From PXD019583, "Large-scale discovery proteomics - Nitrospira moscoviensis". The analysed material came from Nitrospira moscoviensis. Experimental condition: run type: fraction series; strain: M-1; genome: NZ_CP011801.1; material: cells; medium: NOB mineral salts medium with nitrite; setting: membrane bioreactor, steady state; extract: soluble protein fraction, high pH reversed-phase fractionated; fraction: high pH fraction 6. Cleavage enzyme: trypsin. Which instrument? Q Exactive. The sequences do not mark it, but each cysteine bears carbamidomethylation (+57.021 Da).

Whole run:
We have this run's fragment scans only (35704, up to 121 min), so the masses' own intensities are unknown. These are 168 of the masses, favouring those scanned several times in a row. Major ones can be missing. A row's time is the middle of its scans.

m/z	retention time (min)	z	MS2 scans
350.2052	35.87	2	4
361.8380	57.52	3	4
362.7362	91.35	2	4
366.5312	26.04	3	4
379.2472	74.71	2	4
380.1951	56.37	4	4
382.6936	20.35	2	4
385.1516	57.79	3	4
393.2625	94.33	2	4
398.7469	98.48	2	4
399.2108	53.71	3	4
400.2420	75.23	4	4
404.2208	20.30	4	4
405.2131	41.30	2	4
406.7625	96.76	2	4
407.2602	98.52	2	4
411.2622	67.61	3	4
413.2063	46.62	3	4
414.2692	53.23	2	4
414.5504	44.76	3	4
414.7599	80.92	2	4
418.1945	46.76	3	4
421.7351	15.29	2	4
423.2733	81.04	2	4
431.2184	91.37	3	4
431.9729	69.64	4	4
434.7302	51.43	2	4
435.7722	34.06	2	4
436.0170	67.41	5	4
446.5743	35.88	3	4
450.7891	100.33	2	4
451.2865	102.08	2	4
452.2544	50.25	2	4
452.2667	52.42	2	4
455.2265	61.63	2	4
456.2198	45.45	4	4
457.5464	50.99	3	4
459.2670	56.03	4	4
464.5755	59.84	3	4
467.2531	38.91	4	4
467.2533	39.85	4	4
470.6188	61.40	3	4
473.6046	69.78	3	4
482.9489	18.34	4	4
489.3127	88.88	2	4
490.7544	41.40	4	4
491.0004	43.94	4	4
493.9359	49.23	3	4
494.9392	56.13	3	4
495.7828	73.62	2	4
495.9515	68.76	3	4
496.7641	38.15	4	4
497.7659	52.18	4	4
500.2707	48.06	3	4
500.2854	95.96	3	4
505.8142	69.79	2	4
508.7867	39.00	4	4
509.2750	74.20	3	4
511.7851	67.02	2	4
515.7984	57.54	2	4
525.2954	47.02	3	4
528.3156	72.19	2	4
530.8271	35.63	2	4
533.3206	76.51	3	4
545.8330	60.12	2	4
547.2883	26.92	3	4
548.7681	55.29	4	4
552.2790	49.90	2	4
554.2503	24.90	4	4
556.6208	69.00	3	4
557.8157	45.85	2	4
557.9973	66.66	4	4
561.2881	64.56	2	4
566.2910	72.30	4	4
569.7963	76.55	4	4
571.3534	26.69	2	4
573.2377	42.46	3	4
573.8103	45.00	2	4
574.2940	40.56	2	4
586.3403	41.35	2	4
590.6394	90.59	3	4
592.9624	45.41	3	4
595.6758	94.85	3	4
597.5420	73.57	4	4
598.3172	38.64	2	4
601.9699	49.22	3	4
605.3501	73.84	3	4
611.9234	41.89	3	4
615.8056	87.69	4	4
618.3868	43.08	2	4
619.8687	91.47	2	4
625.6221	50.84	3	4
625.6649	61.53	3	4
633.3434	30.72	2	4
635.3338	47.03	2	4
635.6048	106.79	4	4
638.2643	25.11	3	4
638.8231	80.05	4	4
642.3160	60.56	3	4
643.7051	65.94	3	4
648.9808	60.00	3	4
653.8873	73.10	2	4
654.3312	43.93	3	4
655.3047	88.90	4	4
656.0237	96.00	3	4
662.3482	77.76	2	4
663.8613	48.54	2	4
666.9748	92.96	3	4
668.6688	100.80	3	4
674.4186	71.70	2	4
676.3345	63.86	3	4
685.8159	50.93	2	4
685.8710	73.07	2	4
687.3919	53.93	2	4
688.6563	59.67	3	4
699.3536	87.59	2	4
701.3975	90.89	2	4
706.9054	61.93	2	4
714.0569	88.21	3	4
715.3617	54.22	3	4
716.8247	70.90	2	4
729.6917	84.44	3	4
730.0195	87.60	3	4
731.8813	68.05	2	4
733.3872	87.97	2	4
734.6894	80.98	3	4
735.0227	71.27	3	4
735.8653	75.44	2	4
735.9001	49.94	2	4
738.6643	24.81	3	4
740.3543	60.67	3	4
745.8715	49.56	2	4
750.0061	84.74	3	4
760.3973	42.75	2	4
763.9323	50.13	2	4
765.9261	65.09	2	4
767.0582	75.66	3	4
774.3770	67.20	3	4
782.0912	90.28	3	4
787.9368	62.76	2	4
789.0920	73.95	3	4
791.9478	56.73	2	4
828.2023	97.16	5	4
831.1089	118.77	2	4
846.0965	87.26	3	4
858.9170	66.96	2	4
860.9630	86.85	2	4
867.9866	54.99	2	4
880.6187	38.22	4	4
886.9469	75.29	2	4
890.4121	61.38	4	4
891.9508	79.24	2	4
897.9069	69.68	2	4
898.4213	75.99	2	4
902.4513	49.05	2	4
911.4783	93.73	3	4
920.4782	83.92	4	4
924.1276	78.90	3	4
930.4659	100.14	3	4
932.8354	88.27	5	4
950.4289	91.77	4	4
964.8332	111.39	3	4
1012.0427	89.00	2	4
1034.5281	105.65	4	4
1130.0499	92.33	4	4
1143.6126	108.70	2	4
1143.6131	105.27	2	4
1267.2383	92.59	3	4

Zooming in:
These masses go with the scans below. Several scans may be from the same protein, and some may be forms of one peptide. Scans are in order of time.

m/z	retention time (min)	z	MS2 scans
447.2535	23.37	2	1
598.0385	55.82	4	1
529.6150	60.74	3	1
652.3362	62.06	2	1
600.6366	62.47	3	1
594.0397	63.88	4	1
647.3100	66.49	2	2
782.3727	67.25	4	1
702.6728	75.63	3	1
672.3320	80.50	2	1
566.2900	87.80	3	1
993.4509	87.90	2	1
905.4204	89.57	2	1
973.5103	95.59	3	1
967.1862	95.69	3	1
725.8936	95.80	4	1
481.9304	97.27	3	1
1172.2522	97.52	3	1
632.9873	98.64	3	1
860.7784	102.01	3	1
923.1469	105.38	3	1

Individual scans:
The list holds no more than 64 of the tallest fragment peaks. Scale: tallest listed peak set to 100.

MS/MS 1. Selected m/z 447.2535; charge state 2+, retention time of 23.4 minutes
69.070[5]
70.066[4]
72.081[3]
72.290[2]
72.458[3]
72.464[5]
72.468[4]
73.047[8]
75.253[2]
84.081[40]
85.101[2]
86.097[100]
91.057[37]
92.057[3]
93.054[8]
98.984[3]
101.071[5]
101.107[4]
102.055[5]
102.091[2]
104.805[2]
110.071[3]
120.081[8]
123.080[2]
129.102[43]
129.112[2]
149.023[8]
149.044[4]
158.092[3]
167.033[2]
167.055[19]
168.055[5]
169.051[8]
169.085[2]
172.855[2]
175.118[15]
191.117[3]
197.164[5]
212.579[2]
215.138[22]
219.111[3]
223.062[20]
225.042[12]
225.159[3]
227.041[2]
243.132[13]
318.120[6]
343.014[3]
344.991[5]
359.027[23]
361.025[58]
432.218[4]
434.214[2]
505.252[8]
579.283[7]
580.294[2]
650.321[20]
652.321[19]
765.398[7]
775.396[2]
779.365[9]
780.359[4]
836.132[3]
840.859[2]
ID: KLFAVCR [almost certain, 99%]
Marked peaks:
- immonium V, 72.081
- immonium K-NH3, 84.081
- immonium L/I, 86.097
- a1, 101.107
- immonium F, 120.081
- immonium R, 129.112
- y1-NH3, 158.092
- y1, 175.118
- b2-NH3, 225.159
- y2-NH3, 318.120
- y3, 434.214
- y4, 505.252
- y5, 652.321
- y6, 765.398

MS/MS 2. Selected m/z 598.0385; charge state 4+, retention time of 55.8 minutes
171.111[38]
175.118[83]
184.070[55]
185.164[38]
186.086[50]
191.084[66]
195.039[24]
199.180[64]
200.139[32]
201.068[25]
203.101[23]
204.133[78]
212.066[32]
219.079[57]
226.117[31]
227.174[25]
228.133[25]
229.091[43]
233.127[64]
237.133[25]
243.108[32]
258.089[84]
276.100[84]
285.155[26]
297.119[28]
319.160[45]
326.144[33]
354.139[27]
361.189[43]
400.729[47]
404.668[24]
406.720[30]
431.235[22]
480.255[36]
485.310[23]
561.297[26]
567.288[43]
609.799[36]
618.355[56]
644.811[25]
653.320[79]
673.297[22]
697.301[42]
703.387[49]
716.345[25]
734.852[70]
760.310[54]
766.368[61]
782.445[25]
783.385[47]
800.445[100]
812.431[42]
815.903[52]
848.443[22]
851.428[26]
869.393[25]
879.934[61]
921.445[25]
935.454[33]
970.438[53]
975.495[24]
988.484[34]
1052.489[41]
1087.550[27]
ID: MSGLGGQGAVTAAHVMAM[Oxidation]AANKDGK [almost certain, 98%]
Marked peaks:
- a2, 191.084
- b2-H2O, 201.068
- y2, 204.133
- b2, 219.079
- internal GLG, 228.133
- internal GGQ, 243.108
- b3-H2O, 258.089
- b3, 276.100
- internal GLGG, 285.155
- y3, 319.160
- y5, 561.297
- y12++, 644.811
- b16++, 734.852
- y15++, 766.368
- y16++, 815.903
- y17++, 851.428
- y18++, 879.934
- y9, 921.445
- y19-NH3++, 935.454
- y10-CH4SO, 988.484
- y10, 1052.489
- y11-CH4SO, 1087.550

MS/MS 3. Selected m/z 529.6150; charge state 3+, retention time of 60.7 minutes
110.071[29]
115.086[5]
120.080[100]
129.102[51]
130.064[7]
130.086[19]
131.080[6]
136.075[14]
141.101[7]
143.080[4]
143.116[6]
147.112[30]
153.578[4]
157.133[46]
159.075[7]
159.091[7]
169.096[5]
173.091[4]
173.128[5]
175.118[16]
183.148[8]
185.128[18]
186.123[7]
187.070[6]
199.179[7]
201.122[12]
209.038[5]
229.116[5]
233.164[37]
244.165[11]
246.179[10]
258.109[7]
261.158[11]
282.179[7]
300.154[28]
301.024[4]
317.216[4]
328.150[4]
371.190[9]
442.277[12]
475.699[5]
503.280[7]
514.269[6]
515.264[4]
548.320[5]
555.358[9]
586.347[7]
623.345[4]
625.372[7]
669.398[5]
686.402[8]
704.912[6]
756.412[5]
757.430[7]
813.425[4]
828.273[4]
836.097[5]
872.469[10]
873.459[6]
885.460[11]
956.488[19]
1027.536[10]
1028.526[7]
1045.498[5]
ID: FLADIAAEMGRPAPK [almost certain, 99%]
Marked peaks:
- immonium F, 120.080
- y1-H2O, 129.102
- y1-NH3, 130.086
- y1, 147.112
- a2, 233.164
- y2, 244.165
- b2, 261.158
- internal LAD, 300.154
- internal ADIA, 371.190
- y10++, 514.269
- y6, 625.372
- y7, 756.412
- y8, 885.460
- y9, 956.488
- y10, 1027.536

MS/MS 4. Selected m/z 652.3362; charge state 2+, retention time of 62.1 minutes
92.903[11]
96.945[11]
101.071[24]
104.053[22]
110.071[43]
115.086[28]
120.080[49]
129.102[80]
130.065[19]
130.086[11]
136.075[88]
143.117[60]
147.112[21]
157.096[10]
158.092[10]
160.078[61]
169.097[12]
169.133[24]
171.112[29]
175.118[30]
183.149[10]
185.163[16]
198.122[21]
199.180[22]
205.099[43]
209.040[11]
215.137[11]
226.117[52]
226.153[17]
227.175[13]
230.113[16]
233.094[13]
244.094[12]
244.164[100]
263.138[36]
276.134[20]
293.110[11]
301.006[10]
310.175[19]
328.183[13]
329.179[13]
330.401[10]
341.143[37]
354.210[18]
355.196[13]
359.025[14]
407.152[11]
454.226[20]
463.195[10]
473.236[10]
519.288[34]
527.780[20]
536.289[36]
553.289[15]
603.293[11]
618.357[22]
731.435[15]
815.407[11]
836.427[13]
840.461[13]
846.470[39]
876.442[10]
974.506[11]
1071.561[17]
ID: MTPQDLVFQPK [almost certain, 99%]
Marked peaks:
- immonium Q, 101.071
- immonium M, 104.053
- immonium F, 120.080
- y1-H2O, 129.102
- y1-NH3, 130.086
- y1, 147.112
- a2, 205.099
- y2-H2O, 226.153
- b2, 233.094
- y2, 244.164
- internal DLV, 328.183
- internal PQD, 341.143
- y3-H2O, 354.210
- y3-NH3, 355.196
- internal PQDL, 454.226
- y4, 519.288
- y9-NH3++, 527.780
- y9++, 536.289
- y5, 618.357
- y6, 731.435
- y7, 846.470

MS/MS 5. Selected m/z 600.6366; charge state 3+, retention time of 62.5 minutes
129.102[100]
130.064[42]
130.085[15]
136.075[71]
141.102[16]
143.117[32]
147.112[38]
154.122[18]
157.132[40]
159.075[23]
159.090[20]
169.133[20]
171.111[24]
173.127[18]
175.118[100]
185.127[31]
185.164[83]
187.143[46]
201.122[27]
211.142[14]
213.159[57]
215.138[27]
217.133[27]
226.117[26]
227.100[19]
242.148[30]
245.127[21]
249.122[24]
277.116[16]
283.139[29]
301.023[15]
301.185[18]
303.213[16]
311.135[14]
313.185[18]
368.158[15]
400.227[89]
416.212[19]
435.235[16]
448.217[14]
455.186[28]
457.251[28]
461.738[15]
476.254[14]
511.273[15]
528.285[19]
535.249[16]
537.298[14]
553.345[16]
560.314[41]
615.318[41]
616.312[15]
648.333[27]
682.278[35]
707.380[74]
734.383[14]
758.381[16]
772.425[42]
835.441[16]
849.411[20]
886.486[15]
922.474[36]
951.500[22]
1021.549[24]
ID: DGKFSISNPFFGAEKR [almost certain, 99%]
Marked peaks:
- y1, 175.118
- b3-H2O, 283.139
- y2, 303.213
- b4, 448.217
- y8++, 476.254
- b5, 535.249
- y5, 560.314
- b6, 648.333
- y6, 707.380
- b8, 849.411
- y8, 951.500

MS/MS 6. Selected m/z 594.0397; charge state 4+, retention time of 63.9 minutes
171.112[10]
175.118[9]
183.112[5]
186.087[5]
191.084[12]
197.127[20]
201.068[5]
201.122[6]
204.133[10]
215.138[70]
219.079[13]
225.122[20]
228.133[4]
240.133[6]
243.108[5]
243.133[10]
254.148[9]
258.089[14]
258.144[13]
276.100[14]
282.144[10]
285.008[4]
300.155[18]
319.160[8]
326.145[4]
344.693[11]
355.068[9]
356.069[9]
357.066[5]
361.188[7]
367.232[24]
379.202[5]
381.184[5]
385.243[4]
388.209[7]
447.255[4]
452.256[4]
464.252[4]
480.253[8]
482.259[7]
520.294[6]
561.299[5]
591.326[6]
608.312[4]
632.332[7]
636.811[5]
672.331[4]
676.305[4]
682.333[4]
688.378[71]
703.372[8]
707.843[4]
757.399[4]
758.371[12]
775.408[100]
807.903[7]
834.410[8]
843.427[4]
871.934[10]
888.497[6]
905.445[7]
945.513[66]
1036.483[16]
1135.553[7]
Compared with scan 2, this peptide measures about 16.00 Da lighter. The peaks in common include that scan's b2, b3, y2, y3 and y5. Moved by the same mass, divided by the ion's charge: that scan's y9 to 905.445, y10 to 1036.483, y12++ to 636.811, y15++ to 758.371, y16++ to 807.903.
ID: MSGLGGQGAVTAAHVMAMAANKDGK [almost certain, 99%]
Marked peaks:
- a2, 191.084
- b2-H2O, 201.068
- y2, 204.133
- b2, 219.079
- internal GLG, 228.133
- internal SGL-H2O, 240.133
- internal GGQ, 243.108
- b3-H2O, 258.089
- internal SGL, 258.144
- b3, 276.100
- y3, 319.160
- internal TAAH, 381.184
- y4, 447.255
- y5, 561.299
- y6, 632.332
- y12++, 636.811
- y13++, 672.331
- y7, 703.372
- y14++, 707.843
- y15++, 758.371
- y16++, 807.903
- y8, 834.410
- y17++, 843.427
- y18++, 871.934
- y9, 905.445
- y10, 1036.483
- y11, 1135.553

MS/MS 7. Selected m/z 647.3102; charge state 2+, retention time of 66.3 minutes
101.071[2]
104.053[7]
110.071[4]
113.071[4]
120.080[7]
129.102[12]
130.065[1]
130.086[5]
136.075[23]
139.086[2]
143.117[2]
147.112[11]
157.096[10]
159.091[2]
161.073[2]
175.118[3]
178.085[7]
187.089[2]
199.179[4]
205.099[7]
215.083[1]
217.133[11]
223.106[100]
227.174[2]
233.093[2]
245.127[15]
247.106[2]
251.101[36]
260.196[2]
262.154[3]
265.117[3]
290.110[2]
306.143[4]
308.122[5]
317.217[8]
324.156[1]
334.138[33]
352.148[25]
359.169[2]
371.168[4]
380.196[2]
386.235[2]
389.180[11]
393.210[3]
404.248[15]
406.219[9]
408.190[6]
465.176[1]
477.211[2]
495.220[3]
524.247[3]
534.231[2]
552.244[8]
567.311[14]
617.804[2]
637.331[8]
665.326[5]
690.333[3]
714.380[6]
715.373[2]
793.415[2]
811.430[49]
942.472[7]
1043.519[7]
ID: SYTMPFYSGIK [almost certain, 99%]
Marked peaks:
- immonium M, 104.053
- immonium F, 120.080
- y1-H2O, 129.102
- y1-NH3, 130.086
- immonium Y, 136.075
- y1, 147.112
- internal PF-CO, 217.133
- a2, 223.106
- b2-H2O, 233.093
- internal PF, 245.127
- internal YT-H2O, 247.106
- b2, 251.101
- y2, 260.196
- internal YT, 265.117
- internal YSG-H2O, 290.110
- internal YSG, 308.122
- y3, 317.217
- a3, 324.156
- b3-H2O, 334.138
- b3, 352.148
- y4-H2O, 386.235
- y4, 404.248
- y7++, 406.219
- internal PFY, 408.190
- b4-H2O, 465.176
- internal TMPF, 477.211
- internal PFYS, 495.220
- internal PFYSG, 552.244
- y5, 567.311
- internal PFYSGI, 665.326
- y6, 714.380
- y7-H2O, 793.415
- y7, 811.430
- y8, 942.472
- y9, 1043.519

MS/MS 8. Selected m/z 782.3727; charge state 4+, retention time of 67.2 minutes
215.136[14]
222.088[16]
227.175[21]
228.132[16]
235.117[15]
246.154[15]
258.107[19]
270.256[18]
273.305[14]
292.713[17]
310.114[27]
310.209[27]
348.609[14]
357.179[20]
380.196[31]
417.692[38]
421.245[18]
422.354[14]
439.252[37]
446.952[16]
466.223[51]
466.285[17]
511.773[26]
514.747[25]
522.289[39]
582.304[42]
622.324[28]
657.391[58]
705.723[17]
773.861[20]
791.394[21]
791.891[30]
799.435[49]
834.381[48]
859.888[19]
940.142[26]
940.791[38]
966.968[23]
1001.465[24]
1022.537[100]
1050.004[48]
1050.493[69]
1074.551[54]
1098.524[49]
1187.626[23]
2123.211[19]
ID: DGHAERPAPPPASFDTLYRDHVDLMYR [highly likely, 90%]
Marked peaks:
- y3++, 235.117
- b3, 310.114
- b8++, 417.692
- b9++, 466.223
- b10++, 514.747
- y4, 582.304
- y12++, 791.394
- y12++ isotope, 791.891
- b8, 834.381
- y16++, 1001.465
- y17++, 1050.004
- y18++, 1098.524

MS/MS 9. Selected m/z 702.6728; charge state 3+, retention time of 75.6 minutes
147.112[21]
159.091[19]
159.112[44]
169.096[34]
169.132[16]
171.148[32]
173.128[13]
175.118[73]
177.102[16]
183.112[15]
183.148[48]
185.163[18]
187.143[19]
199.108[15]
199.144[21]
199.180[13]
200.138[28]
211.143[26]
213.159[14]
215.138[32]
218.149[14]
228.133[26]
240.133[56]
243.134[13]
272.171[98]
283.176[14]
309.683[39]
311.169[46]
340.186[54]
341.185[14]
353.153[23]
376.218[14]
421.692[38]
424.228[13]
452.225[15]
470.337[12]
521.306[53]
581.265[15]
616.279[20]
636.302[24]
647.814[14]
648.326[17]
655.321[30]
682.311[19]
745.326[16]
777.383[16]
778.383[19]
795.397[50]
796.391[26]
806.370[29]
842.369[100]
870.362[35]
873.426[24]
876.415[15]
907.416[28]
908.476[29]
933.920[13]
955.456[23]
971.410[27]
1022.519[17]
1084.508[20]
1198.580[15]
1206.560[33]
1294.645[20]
ID: GASHVETLINLTSM[Oxidation]MEASAK [highly likely, 95%] / GASHVETLINLTSMM[Oxidation]EASAK [less likely, 5%]
The site of the modification is ambiguous.
Marked peaks (first sequence):
- y1, 147.112
- y2-H2O, 200.138
- y2, 218.149
- b4, 353.153
- y4, 376.218
- a5, 424.228
- b5, 452.225
- b6, 581.265
- y6, 636.302
- y12-NH3++, 647.814
- b7, 682.311
- b8-H2O, 777.383
- b8, 795.397
- y8-CH4SO, 806.370
- y8, 870.362
- y9-CH4SO, 907.416
- b9, 908.476
- y9, 971.410
- b10, 1022.519
- y10, 1084.508

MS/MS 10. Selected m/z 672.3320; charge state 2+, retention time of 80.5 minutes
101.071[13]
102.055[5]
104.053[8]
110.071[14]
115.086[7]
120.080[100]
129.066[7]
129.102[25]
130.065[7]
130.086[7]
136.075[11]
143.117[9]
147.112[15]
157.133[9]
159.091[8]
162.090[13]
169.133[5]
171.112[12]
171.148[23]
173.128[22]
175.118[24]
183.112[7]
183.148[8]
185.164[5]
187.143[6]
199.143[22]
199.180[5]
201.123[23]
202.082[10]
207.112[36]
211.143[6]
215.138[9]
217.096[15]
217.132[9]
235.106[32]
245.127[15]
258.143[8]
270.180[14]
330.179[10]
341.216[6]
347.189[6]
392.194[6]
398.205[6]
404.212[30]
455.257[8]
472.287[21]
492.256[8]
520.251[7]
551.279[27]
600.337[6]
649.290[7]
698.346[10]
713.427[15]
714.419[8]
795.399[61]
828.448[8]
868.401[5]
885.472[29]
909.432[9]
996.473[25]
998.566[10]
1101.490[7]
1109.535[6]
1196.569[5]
ID: FSISNPFFGAEK [almost certain, 99%]
Marked peaks:
- internal GA-CO, 101.071
- immonium E, 102.055
- immonium F, 120.080
- internal GA, 129.066
- y1-H2O, 129.102
- y1-NH3, 130.086
- y1, 147.112
- internal SI-CO, 173.128
- internal SI-H2O, 183.112
- internal SI, 201.123
- internal SN, 202.082
- a2, 207.112
- b2-H2O, 217.096
- internal PF-CO, 217.132
- b2, 235.106
- internal PF, 245.127
- y2-H2O, 258.143
- b3-H2O, 330.179
- y3, 347.189
- internal PFF, 392.194
- y7++, 398.205
- y4, 404.212
- internal PFFGA, 520.251
- y5, 551.279
- internal PFFGAE, 649.290
- y6, 698.346
- y7, 795.399
- y9, 996.473
Probably mixed in: VVAVATSDGTLIGDIQPLSR (3+), giving y1 175.118, b2 199.143, b3 270.180, y4 472.287, y6 713.427, y7 828.448, y8 885.472

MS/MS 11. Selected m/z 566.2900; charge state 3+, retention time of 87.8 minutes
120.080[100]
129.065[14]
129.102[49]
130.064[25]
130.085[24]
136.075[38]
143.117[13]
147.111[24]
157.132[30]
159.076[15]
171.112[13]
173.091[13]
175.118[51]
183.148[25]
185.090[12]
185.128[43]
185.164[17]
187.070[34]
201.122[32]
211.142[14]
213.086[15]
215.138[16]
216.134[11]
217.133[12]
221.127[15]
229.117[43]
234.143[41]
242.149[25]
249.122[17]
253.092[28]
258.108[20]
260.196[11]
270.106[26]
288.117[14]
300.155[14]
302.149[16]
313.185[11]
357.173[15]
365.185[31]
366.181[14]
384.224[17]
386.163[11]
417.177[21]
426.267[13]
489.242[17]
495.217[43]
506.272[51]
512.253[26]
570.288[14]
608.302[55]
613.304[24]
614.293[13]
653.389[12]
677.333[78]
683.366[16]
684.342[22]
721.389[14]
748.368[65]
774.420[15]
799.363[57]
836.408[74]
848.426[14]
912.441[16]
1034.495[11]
ID: HDLELLDIAGNPFSR [almost certain, 99%]
Marked peaks:
- immonium F, 120.080
- y1, 175.118
- internal IAG, 242.149
- b2, 253.092
- internal DIA, 300.155
- y5-NH3++, 302.149
- internal DIAG, 357.173
- b3, 366.181
- y4-NH3, 489.242
- b4, 495.217
- y4, 506.272
- b5, 608.302
- y6, 677.333
- b6, 721.389
- y7, 748.368
- b7, 836.408
Probably mixed in: IALQAGEVIDATFMSK (3+), giving y1 147.111, b2 185.128, y2 234.143, y3 365.185, b4 426.267, y4 512.253, b7 683.366, y7 799.363, y8 912.441

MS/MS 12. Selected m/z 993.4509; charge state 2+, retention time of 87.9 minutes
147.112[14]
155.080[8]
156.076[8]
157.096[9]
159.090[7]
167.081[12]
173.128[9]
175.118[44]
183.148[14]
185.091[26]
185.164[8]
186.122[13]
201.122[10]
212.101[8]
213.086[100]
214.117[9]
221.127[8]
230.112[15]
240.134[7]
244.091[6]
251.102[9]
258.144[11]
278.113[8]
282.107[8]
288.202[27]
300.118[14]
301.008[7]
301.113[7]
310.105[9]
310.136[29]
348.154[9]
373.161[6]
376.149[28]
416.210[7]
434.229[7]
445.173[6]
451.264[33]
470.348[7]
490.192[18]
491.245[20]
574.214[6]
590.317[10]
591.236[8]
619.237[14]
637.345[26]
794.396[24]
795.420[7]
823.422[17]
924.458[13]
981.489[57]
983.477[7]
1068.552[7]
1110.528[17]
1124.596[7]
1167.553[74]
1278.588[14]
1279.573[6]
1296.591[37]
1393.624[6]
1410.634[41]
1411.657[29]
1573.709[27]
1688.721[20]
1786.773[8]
ID: LSPDYNEGEGTWWYLR [almost certain, 99%]
Marked peaks:
- internal SP-CO, 157.096
- immonium W, 159.090
- internal SP-H2O, 167.081
- a2, 173.128
- y1, 175.118
- internal SP, 185.091
- b2, 201.122
- internal PD, 213.086
- internal NE, 244.091
- internal YN, 278.113
- internal SPD-H2O, 282.107
- y2, 288.202
- internal SPD, 300.118
- internal NEG, 301.113
- internal WW, 373.161
- internal PDY, 376.149
- y3, 451.264
- internal PDYN, 490.192
- internal PDYNE, 619.237
- y4, 637.345
- y5, 823.422
- y6, 924.458
- y7, 981.489
- y8, 1110.528
- y9, 1167.553
- y10-H2O, 1278.588
- y10-NH3, 1279.573
- y10, 1296.591
- y11-NH3, 1393.624
- y11, 1410.634
- y12, 1573.709
- y13, 1688.721

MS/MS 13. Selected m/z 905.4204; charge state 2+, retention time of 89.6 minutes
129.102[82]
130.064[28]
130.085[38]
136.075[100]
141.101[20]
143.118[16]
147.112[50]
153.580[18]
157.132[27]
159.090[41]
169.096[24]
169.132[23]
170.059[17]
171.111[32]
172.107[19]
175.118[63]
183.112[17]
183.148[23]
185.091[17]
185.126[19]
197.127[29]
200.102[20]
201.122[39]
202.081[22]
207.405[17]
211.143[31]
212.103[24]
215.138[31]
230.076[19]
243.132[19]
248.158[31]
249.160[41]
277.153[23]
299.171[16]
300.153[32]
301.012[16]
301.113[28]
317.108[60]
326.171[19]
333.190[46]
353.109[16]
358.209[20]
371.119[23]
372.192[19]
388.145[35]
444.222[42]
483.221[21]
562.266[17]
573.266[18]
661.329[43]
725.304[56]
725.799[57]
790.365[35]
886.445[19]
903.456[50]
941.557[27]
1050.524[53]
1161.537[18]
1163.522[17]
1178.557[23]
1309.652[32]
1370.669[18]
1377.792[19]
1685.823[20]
ID: LSNDAMQFLEAQEWK [almost certain, 99%]
Marked peaks:
- y1-H2O, 129.102
- y1-NH3, 130.085
- y1, 147.112
- immonium W, 159.090
- b2-H2O, 183.112
- b2, 201.122
- internal NDA, 301.113
- internal SND, 317.108
- y2, 333.190
- internal SNDA, 388.145
- y3-H2O, 444.222
- b5-H2O, 483.221
- y4-NH3, 573.266
- y5, 661.329
- y6, 790.365
- y7, 903.456
- y8, 1050.524
- y9-NH3, 1161.537
- y9, 1178.557

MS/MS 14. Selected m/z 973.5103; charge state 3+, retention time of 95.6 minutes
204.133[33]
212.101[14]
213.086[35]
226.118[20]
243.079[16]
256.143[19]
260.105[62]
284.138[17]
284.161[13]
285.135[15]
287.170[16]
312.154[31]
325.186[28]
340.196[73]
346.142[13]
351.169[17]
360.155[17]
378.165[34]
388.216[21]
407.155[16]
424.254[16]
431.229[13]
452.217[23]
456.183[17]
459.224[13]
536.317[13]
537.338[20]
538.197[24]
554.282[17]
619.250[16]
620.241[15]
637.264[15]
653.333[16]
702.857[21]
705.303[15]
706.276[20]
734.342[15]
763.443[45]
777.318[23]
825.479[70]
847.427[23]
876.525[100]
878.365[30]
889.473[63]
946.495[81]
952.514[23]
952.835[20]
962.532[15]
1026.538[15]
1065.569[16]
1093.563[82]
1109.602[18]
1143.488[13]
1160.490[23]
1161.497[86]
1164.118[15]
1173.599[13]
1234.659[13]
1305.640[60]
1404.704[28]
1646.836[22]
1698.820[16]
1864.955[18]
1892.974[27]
ID: IYDRGELVFPDVIEVFHPQVITM[Oxidation]GK [highly likely, 90%]
Marked peaks:
- y2, 204.133
- y3-CH4SO, 287.170
- internal PDV, 312.154
- internal PQV, 325.186
- y3, 351.169
- internal FPD, 360.155
- y4-CH4SO, 388.216
- y4, 452.217
- internal VFPD, 459.224
- internal PDVIE, 554.282
- b11++, 653.333
- b12++, 702.857
- b6, 734.342
- y8-CH4SO, 825.479
- b7, 847.427
- y8, 889.473
- b8, 946.495
- y9-CH4SO, 962.532
- y9, 1026.538
- a9, 1065.569
- b9, 1093.563
- y10-CH4SO, 1109.602
- y10, 1173.599
- b11, 1305.640
- b12, 1404.704
- b14, 1646.836
- b16, 1892.974

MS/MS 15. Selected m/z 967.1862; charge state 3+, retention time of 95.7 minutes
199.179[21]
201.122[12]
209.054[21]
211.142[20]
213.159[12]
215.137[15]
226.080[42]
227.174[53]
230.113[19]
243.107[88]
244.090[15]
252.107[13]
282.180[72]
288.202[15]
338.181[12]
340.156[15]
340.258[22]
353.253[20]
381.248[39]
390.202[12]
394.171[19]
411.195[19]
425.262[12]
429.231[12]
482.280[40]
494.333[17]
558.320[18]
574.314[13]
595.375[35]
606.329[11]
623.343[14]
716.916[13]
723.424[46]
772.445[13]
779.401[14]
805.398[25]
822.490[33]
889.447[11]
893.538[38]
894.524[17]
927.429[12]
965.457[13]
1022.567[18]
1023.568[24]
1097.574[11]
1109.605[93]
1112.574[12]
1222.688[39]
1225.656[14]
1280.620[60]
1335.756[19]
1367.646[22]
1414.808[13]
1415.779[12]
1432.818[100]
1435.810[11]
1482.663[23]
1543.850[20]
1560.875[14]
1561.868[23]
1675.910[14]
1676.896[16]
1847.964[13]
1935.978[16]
ID: NQPALVLTQSTADQPLLSEAVQLGHLR [almost certain, 99%]
Marked peaks:
- internal LL-CO, 199.179
- internal LS, 201.122
- internal PL, 211.142
- internal LV, 213.159
- internal LT, 215.137
- b2-NH3, 226.080
- internal LL, 227.174
- internal TQ, 230.113
- b2, 243.107
- internal DQ, 244.090
- internal PAL, 282.180
- y2, 288.202
- b3, 340.156
- internal PALV, 381.248
- b4-NH3, 394.171
- b4, 411.195
- y3, 425.262
- y4, 482.280
- internal PALVL, 494.333
- y5, 595.375
- b6-NH3, 606.329
- b6, 623.343
- y13++, 716.916
- y6, 723.424
- y14-NH3++, 772.445
- y7, 822.490
- y8, 893.538
- y9, 1022.567
- y10, 1109.605
- y11, 1222.688
- y12, 1335.756
- y13-H2O, 1414.808
- y13-NH3, 1415.779
- y13, 1432.818
- y14-NH3, 1543.850
- y14, 1560.875
- y14 isotope, 1561.868
- y15, 1675.910
- y17, 1847.964

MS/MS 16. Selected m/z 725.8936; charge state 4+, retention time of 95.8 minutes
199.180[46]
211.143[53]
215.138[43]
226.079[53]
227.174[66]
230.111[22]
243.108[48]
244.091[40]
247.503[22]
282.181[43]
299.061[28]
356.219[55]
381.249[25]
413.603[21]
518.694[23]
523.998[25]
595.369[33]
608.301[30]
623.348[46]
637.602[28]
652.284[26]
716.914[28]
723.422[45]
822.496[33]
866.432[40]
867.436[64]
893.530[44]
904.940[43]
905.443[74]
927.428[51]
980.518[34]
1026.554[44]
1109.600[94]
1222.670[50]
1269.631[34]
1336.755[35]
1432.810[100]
ID: NQPALVLTQSTADQPLLSEAVQLGHLR picked at isotope +1 [highly likely, 90%]
Marked peaks:
- b2-NH3, 226.079
- b2, 243.108
- internal PAL, 282.181
- internal PALV, 381.249
- y5, 595.369
- b6, 623.348
- y13++, 716.914
- y6, 723.422
- y7, 822.496
- y8, 893.530
- y10, 1109.600
- y11, 1222.670
- y13, 1432.810

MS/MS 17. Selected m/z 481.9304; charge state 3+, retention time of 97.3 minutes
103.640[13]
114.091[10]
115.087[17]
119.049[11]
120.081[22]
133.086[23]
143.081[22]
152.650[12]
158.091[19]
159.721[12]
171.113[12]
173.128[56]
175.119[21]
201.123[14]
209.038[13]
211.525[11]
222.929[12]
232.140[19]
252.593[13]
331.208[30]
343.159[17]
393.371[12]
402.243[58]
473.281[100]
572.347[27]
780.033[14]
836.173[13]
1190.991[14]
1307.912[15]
ID: SLNDLESLVAAVGR [almost certain, 99%]
Marked peaks:
- internal AA-CO, 115.087
- internal AA, 143.081
- y1-NH3, 158.091
- internal VA, 171.113
- a2, 173.128
- y1, 175.119
- b2, 201.123
- y2, 232.140
- y3, 331.208
- internal LND, 343.159
- y4, 402.243
- y5, 473.281
- y6, 572.347

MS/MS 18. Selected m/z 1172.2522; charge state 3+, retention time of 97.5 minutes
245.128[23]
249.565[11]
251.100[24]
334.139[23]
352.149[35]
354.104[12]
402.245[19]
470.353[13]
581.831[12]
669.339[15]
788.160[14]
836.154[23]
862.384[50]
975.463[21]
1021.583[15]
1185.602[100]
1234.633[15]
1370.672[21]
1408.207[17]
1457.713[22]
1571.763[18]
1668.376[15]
ID: SYTMPFYSGIKEGGVVIINSGQPLLSEEDVQR picked at isotope +1 [highly likely, 90%]
Marked peaks:
- internal PF, 245.128
- b2, 251.100
- b3-H2O, 334.139
- b3, 352.149
- y3, 402.245
- internal PLLSEE, 669.339
- y7, 862.384
- y8, 975.463
- y10, 1185.602
- y12, 1370.672
- y13, 1457.713
- y14, 1571.763

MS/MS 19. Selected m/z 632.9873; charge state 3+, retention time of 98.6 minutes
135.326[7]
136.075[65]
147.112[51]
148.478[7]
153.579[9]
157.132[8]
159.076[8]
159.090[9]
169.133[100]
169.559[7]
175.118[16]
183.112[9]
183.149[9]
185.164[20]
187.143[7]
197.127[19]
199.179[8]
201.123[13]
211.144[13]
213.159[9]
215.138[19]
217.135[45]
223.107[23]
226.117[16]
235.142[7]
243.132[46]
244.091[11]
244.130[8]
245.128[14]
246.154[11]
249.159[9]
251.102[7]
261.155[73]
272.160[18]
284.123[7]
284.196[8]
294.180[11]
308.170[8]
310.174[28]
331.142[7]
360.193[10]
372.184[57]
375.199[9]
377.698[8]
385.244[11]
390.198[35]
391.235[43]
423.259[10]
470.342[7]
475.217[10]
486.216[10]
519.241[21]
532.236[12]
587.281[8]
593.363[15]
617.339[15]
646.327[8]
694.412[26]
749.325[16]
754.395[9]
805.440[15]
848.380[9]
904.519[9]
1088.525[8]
ID: LMDYYGHLVSVIDPFK [highly likely, 90%]
Marked peaks:
- immonium Y, 136.075
- y1, 147.112
- a2, 217.135
- b2, 245.128
- y2, 294.180
- internal GHL, 308.170
- y5++, 310.174
- y3, 391.235
- y7, 805.440
Probably mixed in: IPVYDGTLDNITGILYK (3+), giving b2 211.144, y3 423.259, y5 593.363, y6 694.412, b10 1088.525

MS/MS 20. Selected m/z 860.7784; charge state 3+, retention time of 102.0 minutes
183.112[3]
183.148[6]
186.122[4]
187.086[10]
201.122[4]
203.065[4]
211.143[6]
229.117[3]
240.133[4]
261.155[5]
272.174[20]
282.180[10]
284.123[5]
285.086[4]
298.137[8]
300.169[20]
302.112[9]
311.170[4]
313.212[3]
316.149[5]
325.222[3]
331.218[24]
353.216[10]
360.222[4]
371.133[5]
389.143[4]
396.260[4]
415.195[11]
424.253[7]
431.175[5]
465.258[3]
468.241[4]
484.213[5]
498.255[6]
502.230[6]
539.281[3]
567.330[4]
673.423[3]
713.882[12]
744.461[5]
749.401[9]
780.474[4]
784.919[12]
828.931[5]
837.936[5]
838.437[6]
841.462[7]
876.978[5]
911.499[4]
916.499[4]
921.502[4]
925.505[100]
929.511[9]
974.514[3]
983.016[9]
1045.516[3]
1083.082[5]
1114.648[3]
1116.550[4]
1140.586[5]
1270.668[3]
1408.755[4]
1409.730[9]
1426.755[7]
ID: LWDSLDPALAAPITADVAAELDRR picked at isotope +1 [highly likely, 90%]
Marked peaks:
- internal SL-H2O, 183.112
- internal PI-CO, 183.148
- internal SL, 201.122
- internal DS, 203.065
- internal PI, 211.143
- internal LD, 229.117
- internal AAP, 240.133
- a2, 272.174
- internal PAL, 282.180
- internal DPA, 284.123
- internal DSL-H2O, 298.137
- b2, 300.169
- internal WD, 302.112
- internal DSL, 316.149
- y2, 331.218
- internal PALA, 353.216
- internal WDS-H2O, 371.133
- internal WDS, 389.143
- b3, 415.195
- internal PALAA, 424.253
- internal DSLD, 431.175
- y8++, 465.258
- b4-H2O, 484.213
- internal PITAD, 498.255
- b4, 502.230
- y13++, 713.882
- y14++, 749.401
- y15++, 784.919
- y16++, 841.462
- y17++, 876.978
- y8-H2O, 911.499
- y18-H2O++, 916.499
- y18++, 925.505
- y8, 929.511
- y19-NH3++, 974.514
- y19++, 983.016
- y21++, 1083.082
- y22++, 1140.586
- y13-H2O, 1408.755
- y13-NH3, 1409.730
- y13, 1426.755

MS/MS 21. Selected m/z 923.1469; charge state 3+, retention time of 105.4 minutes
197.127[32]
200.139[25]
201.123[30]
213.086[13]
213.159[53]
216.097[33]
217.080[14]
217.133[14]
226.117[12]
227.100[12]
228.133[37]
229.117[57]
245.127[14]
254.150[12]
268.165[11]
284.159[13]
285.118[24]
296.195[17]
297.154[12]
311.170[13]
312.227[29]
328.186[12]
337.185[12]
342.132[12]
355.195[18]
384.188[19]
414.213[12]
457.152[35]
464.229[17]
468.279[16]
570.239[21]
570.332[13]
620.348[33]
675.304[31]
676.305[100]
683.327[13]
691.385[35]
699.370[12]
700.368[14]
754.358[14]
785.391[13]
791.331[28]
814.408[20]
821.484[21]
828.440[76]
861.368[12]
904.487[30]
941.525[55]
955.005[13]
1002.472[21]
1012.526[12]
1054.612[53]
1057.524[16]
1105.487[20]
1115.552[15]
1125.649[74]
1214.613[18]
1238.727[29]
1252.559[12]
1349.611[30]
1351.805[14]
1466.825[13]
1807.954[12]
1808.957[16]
ID: VESQSVLDTPDEDLLALLHAAFQVR picked at isotope +1 [almost certain, 98%]
Marked peaks:
- a2, 201.123
- b2, 229.117
- internal VLD, 328.186
- internal PDED, 457.152
- internal PDEDL, 570.239
- y5, 620.348
- y6, 691.385
- y7, 828.440
- y16++, 904.487
- y8, 941.525
- y17++, 955.005
- y18++, 1012.526
- y9, 1054.612
- y10, 1125.649
- y11, 1238.727
- y12, 1351.805
- y13, 1466.825
- y16, 1807.954
- y16 isotope, 1808.957

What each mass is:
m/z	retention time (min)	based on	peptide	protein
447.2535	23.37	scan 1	KLFAVCR	prfC
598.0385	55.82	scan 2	MSGLGGQGAVTAAHVMAM[Oxidation]AANKDGK	porC
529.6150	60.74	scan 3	FLADIAAEMGRPAPK	Putative transmembrane signal transduction receptor and sigma-54 dependent response regulator (A0A0K2G9E2)
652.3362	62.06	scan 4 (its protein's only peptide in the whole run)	MTPQDLVFQPK	Uncharacterized protein (A0A0K2GEN2) (rests on one peptide)
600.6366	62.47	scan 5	DGKFSISNPFFGAEKR	porC
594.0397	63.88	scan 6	MSGLGGQGAVTAAHVMAMAANKDGK	porC
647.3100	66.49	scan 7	SYTMPFYSGIK	porC
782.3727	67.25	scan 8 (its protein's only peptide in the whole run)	DGHAERPAPPPASFDTLYRDHVDLMYR	Putative RNA polymerase sigma-E factor (Sigma-24) (A0A0K2GJ48) (rests on one peptide)
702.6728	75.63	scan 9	GASHVETLINLTSM[Oxidation]MEASAK (site uncertain)	Lipoprotein (A0A0K2GHS3)
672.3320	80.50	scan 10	FSISNPFFGAEK	porC
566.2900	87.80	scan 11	HDLELLDIAGNPFSR	prfC
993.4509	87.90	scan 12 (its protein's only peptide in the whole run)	LSPDYNEGEGTWWYLR	Lipoprotein (A0A0K2GJR0) (rests on one peptide)
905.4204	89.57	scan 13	LSNDAMQFLEAQEWK	Putative transmembrane signal transduction receptor and sigma-54 dependent response regulator (A0A0K2G9E2)
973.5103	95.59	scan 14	IYDRGELVFPDVIEVFHPQVITM[Oxidation]GK	porC
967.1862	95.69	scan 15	NQPALVLTQSTADQPLLSEAVQLGHLR	Putative transmembrane signal transduction receptor and sigma-54 dependent response regulator (A0A0K2G9E2)
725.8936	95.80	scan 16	NQPALVLTQSTADQPLLSEAVQLGHLR picked at isotope +1	Putative transmembrane signal transduction receptor and sigma-54 dependent response regulator (A0A0K2G9E2)
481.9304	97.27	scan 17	SLNDLESLVAAVGR	prfC
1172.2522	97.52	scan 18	SYTMPFYSGIKEGGVVIINSGQPLLSEEDVQR picked at isotope +1	porC
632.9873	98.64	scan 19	LMDYYGHLVSVIDPFK	Putative transmembrane signal transduction receptor and sigma-54 dependent response regulator (A0A0K2G9E2)
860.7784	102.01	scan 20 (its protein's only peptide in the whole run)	LWDSLDPALAAPITADVAAELDRR picked at isotope +1	Addiction module component (A0A0K2GJJ0) (rests on one peptide)
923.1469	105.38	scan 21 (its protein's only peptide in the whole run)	VESQSVLDTPDEDLLALLHAAFQVR picked at isotope +1	bioB (rests on one peptide)

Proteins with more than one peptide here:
- Scans 1, 11 and 17: 3 peptides of Peptide chain release factor 3 (prfC, A0A0K2GBV2). These scans cover residues 138-144, 243-257 and 449-462 of its 542 residues.
- Scans 2, 5, 6, 7, 10, 14 and 18: 6 peptides of Pyruvate:ferredoxin oxidoreductase gamma subunit (porC, A0A0K2G9G6). These scans cover residues 10-47 and 62-118 of its 235 residues.
- Scans 3, 13, 15, 16 and 19: 4 peptides of Putative transmembrane signal transduction receptor and sigma-54 dependent response regulator (NITMOv2_0792, A0A0K2G9E2). These scans cover residues 111-137, 648-677 and 797-812 of its 846 residues.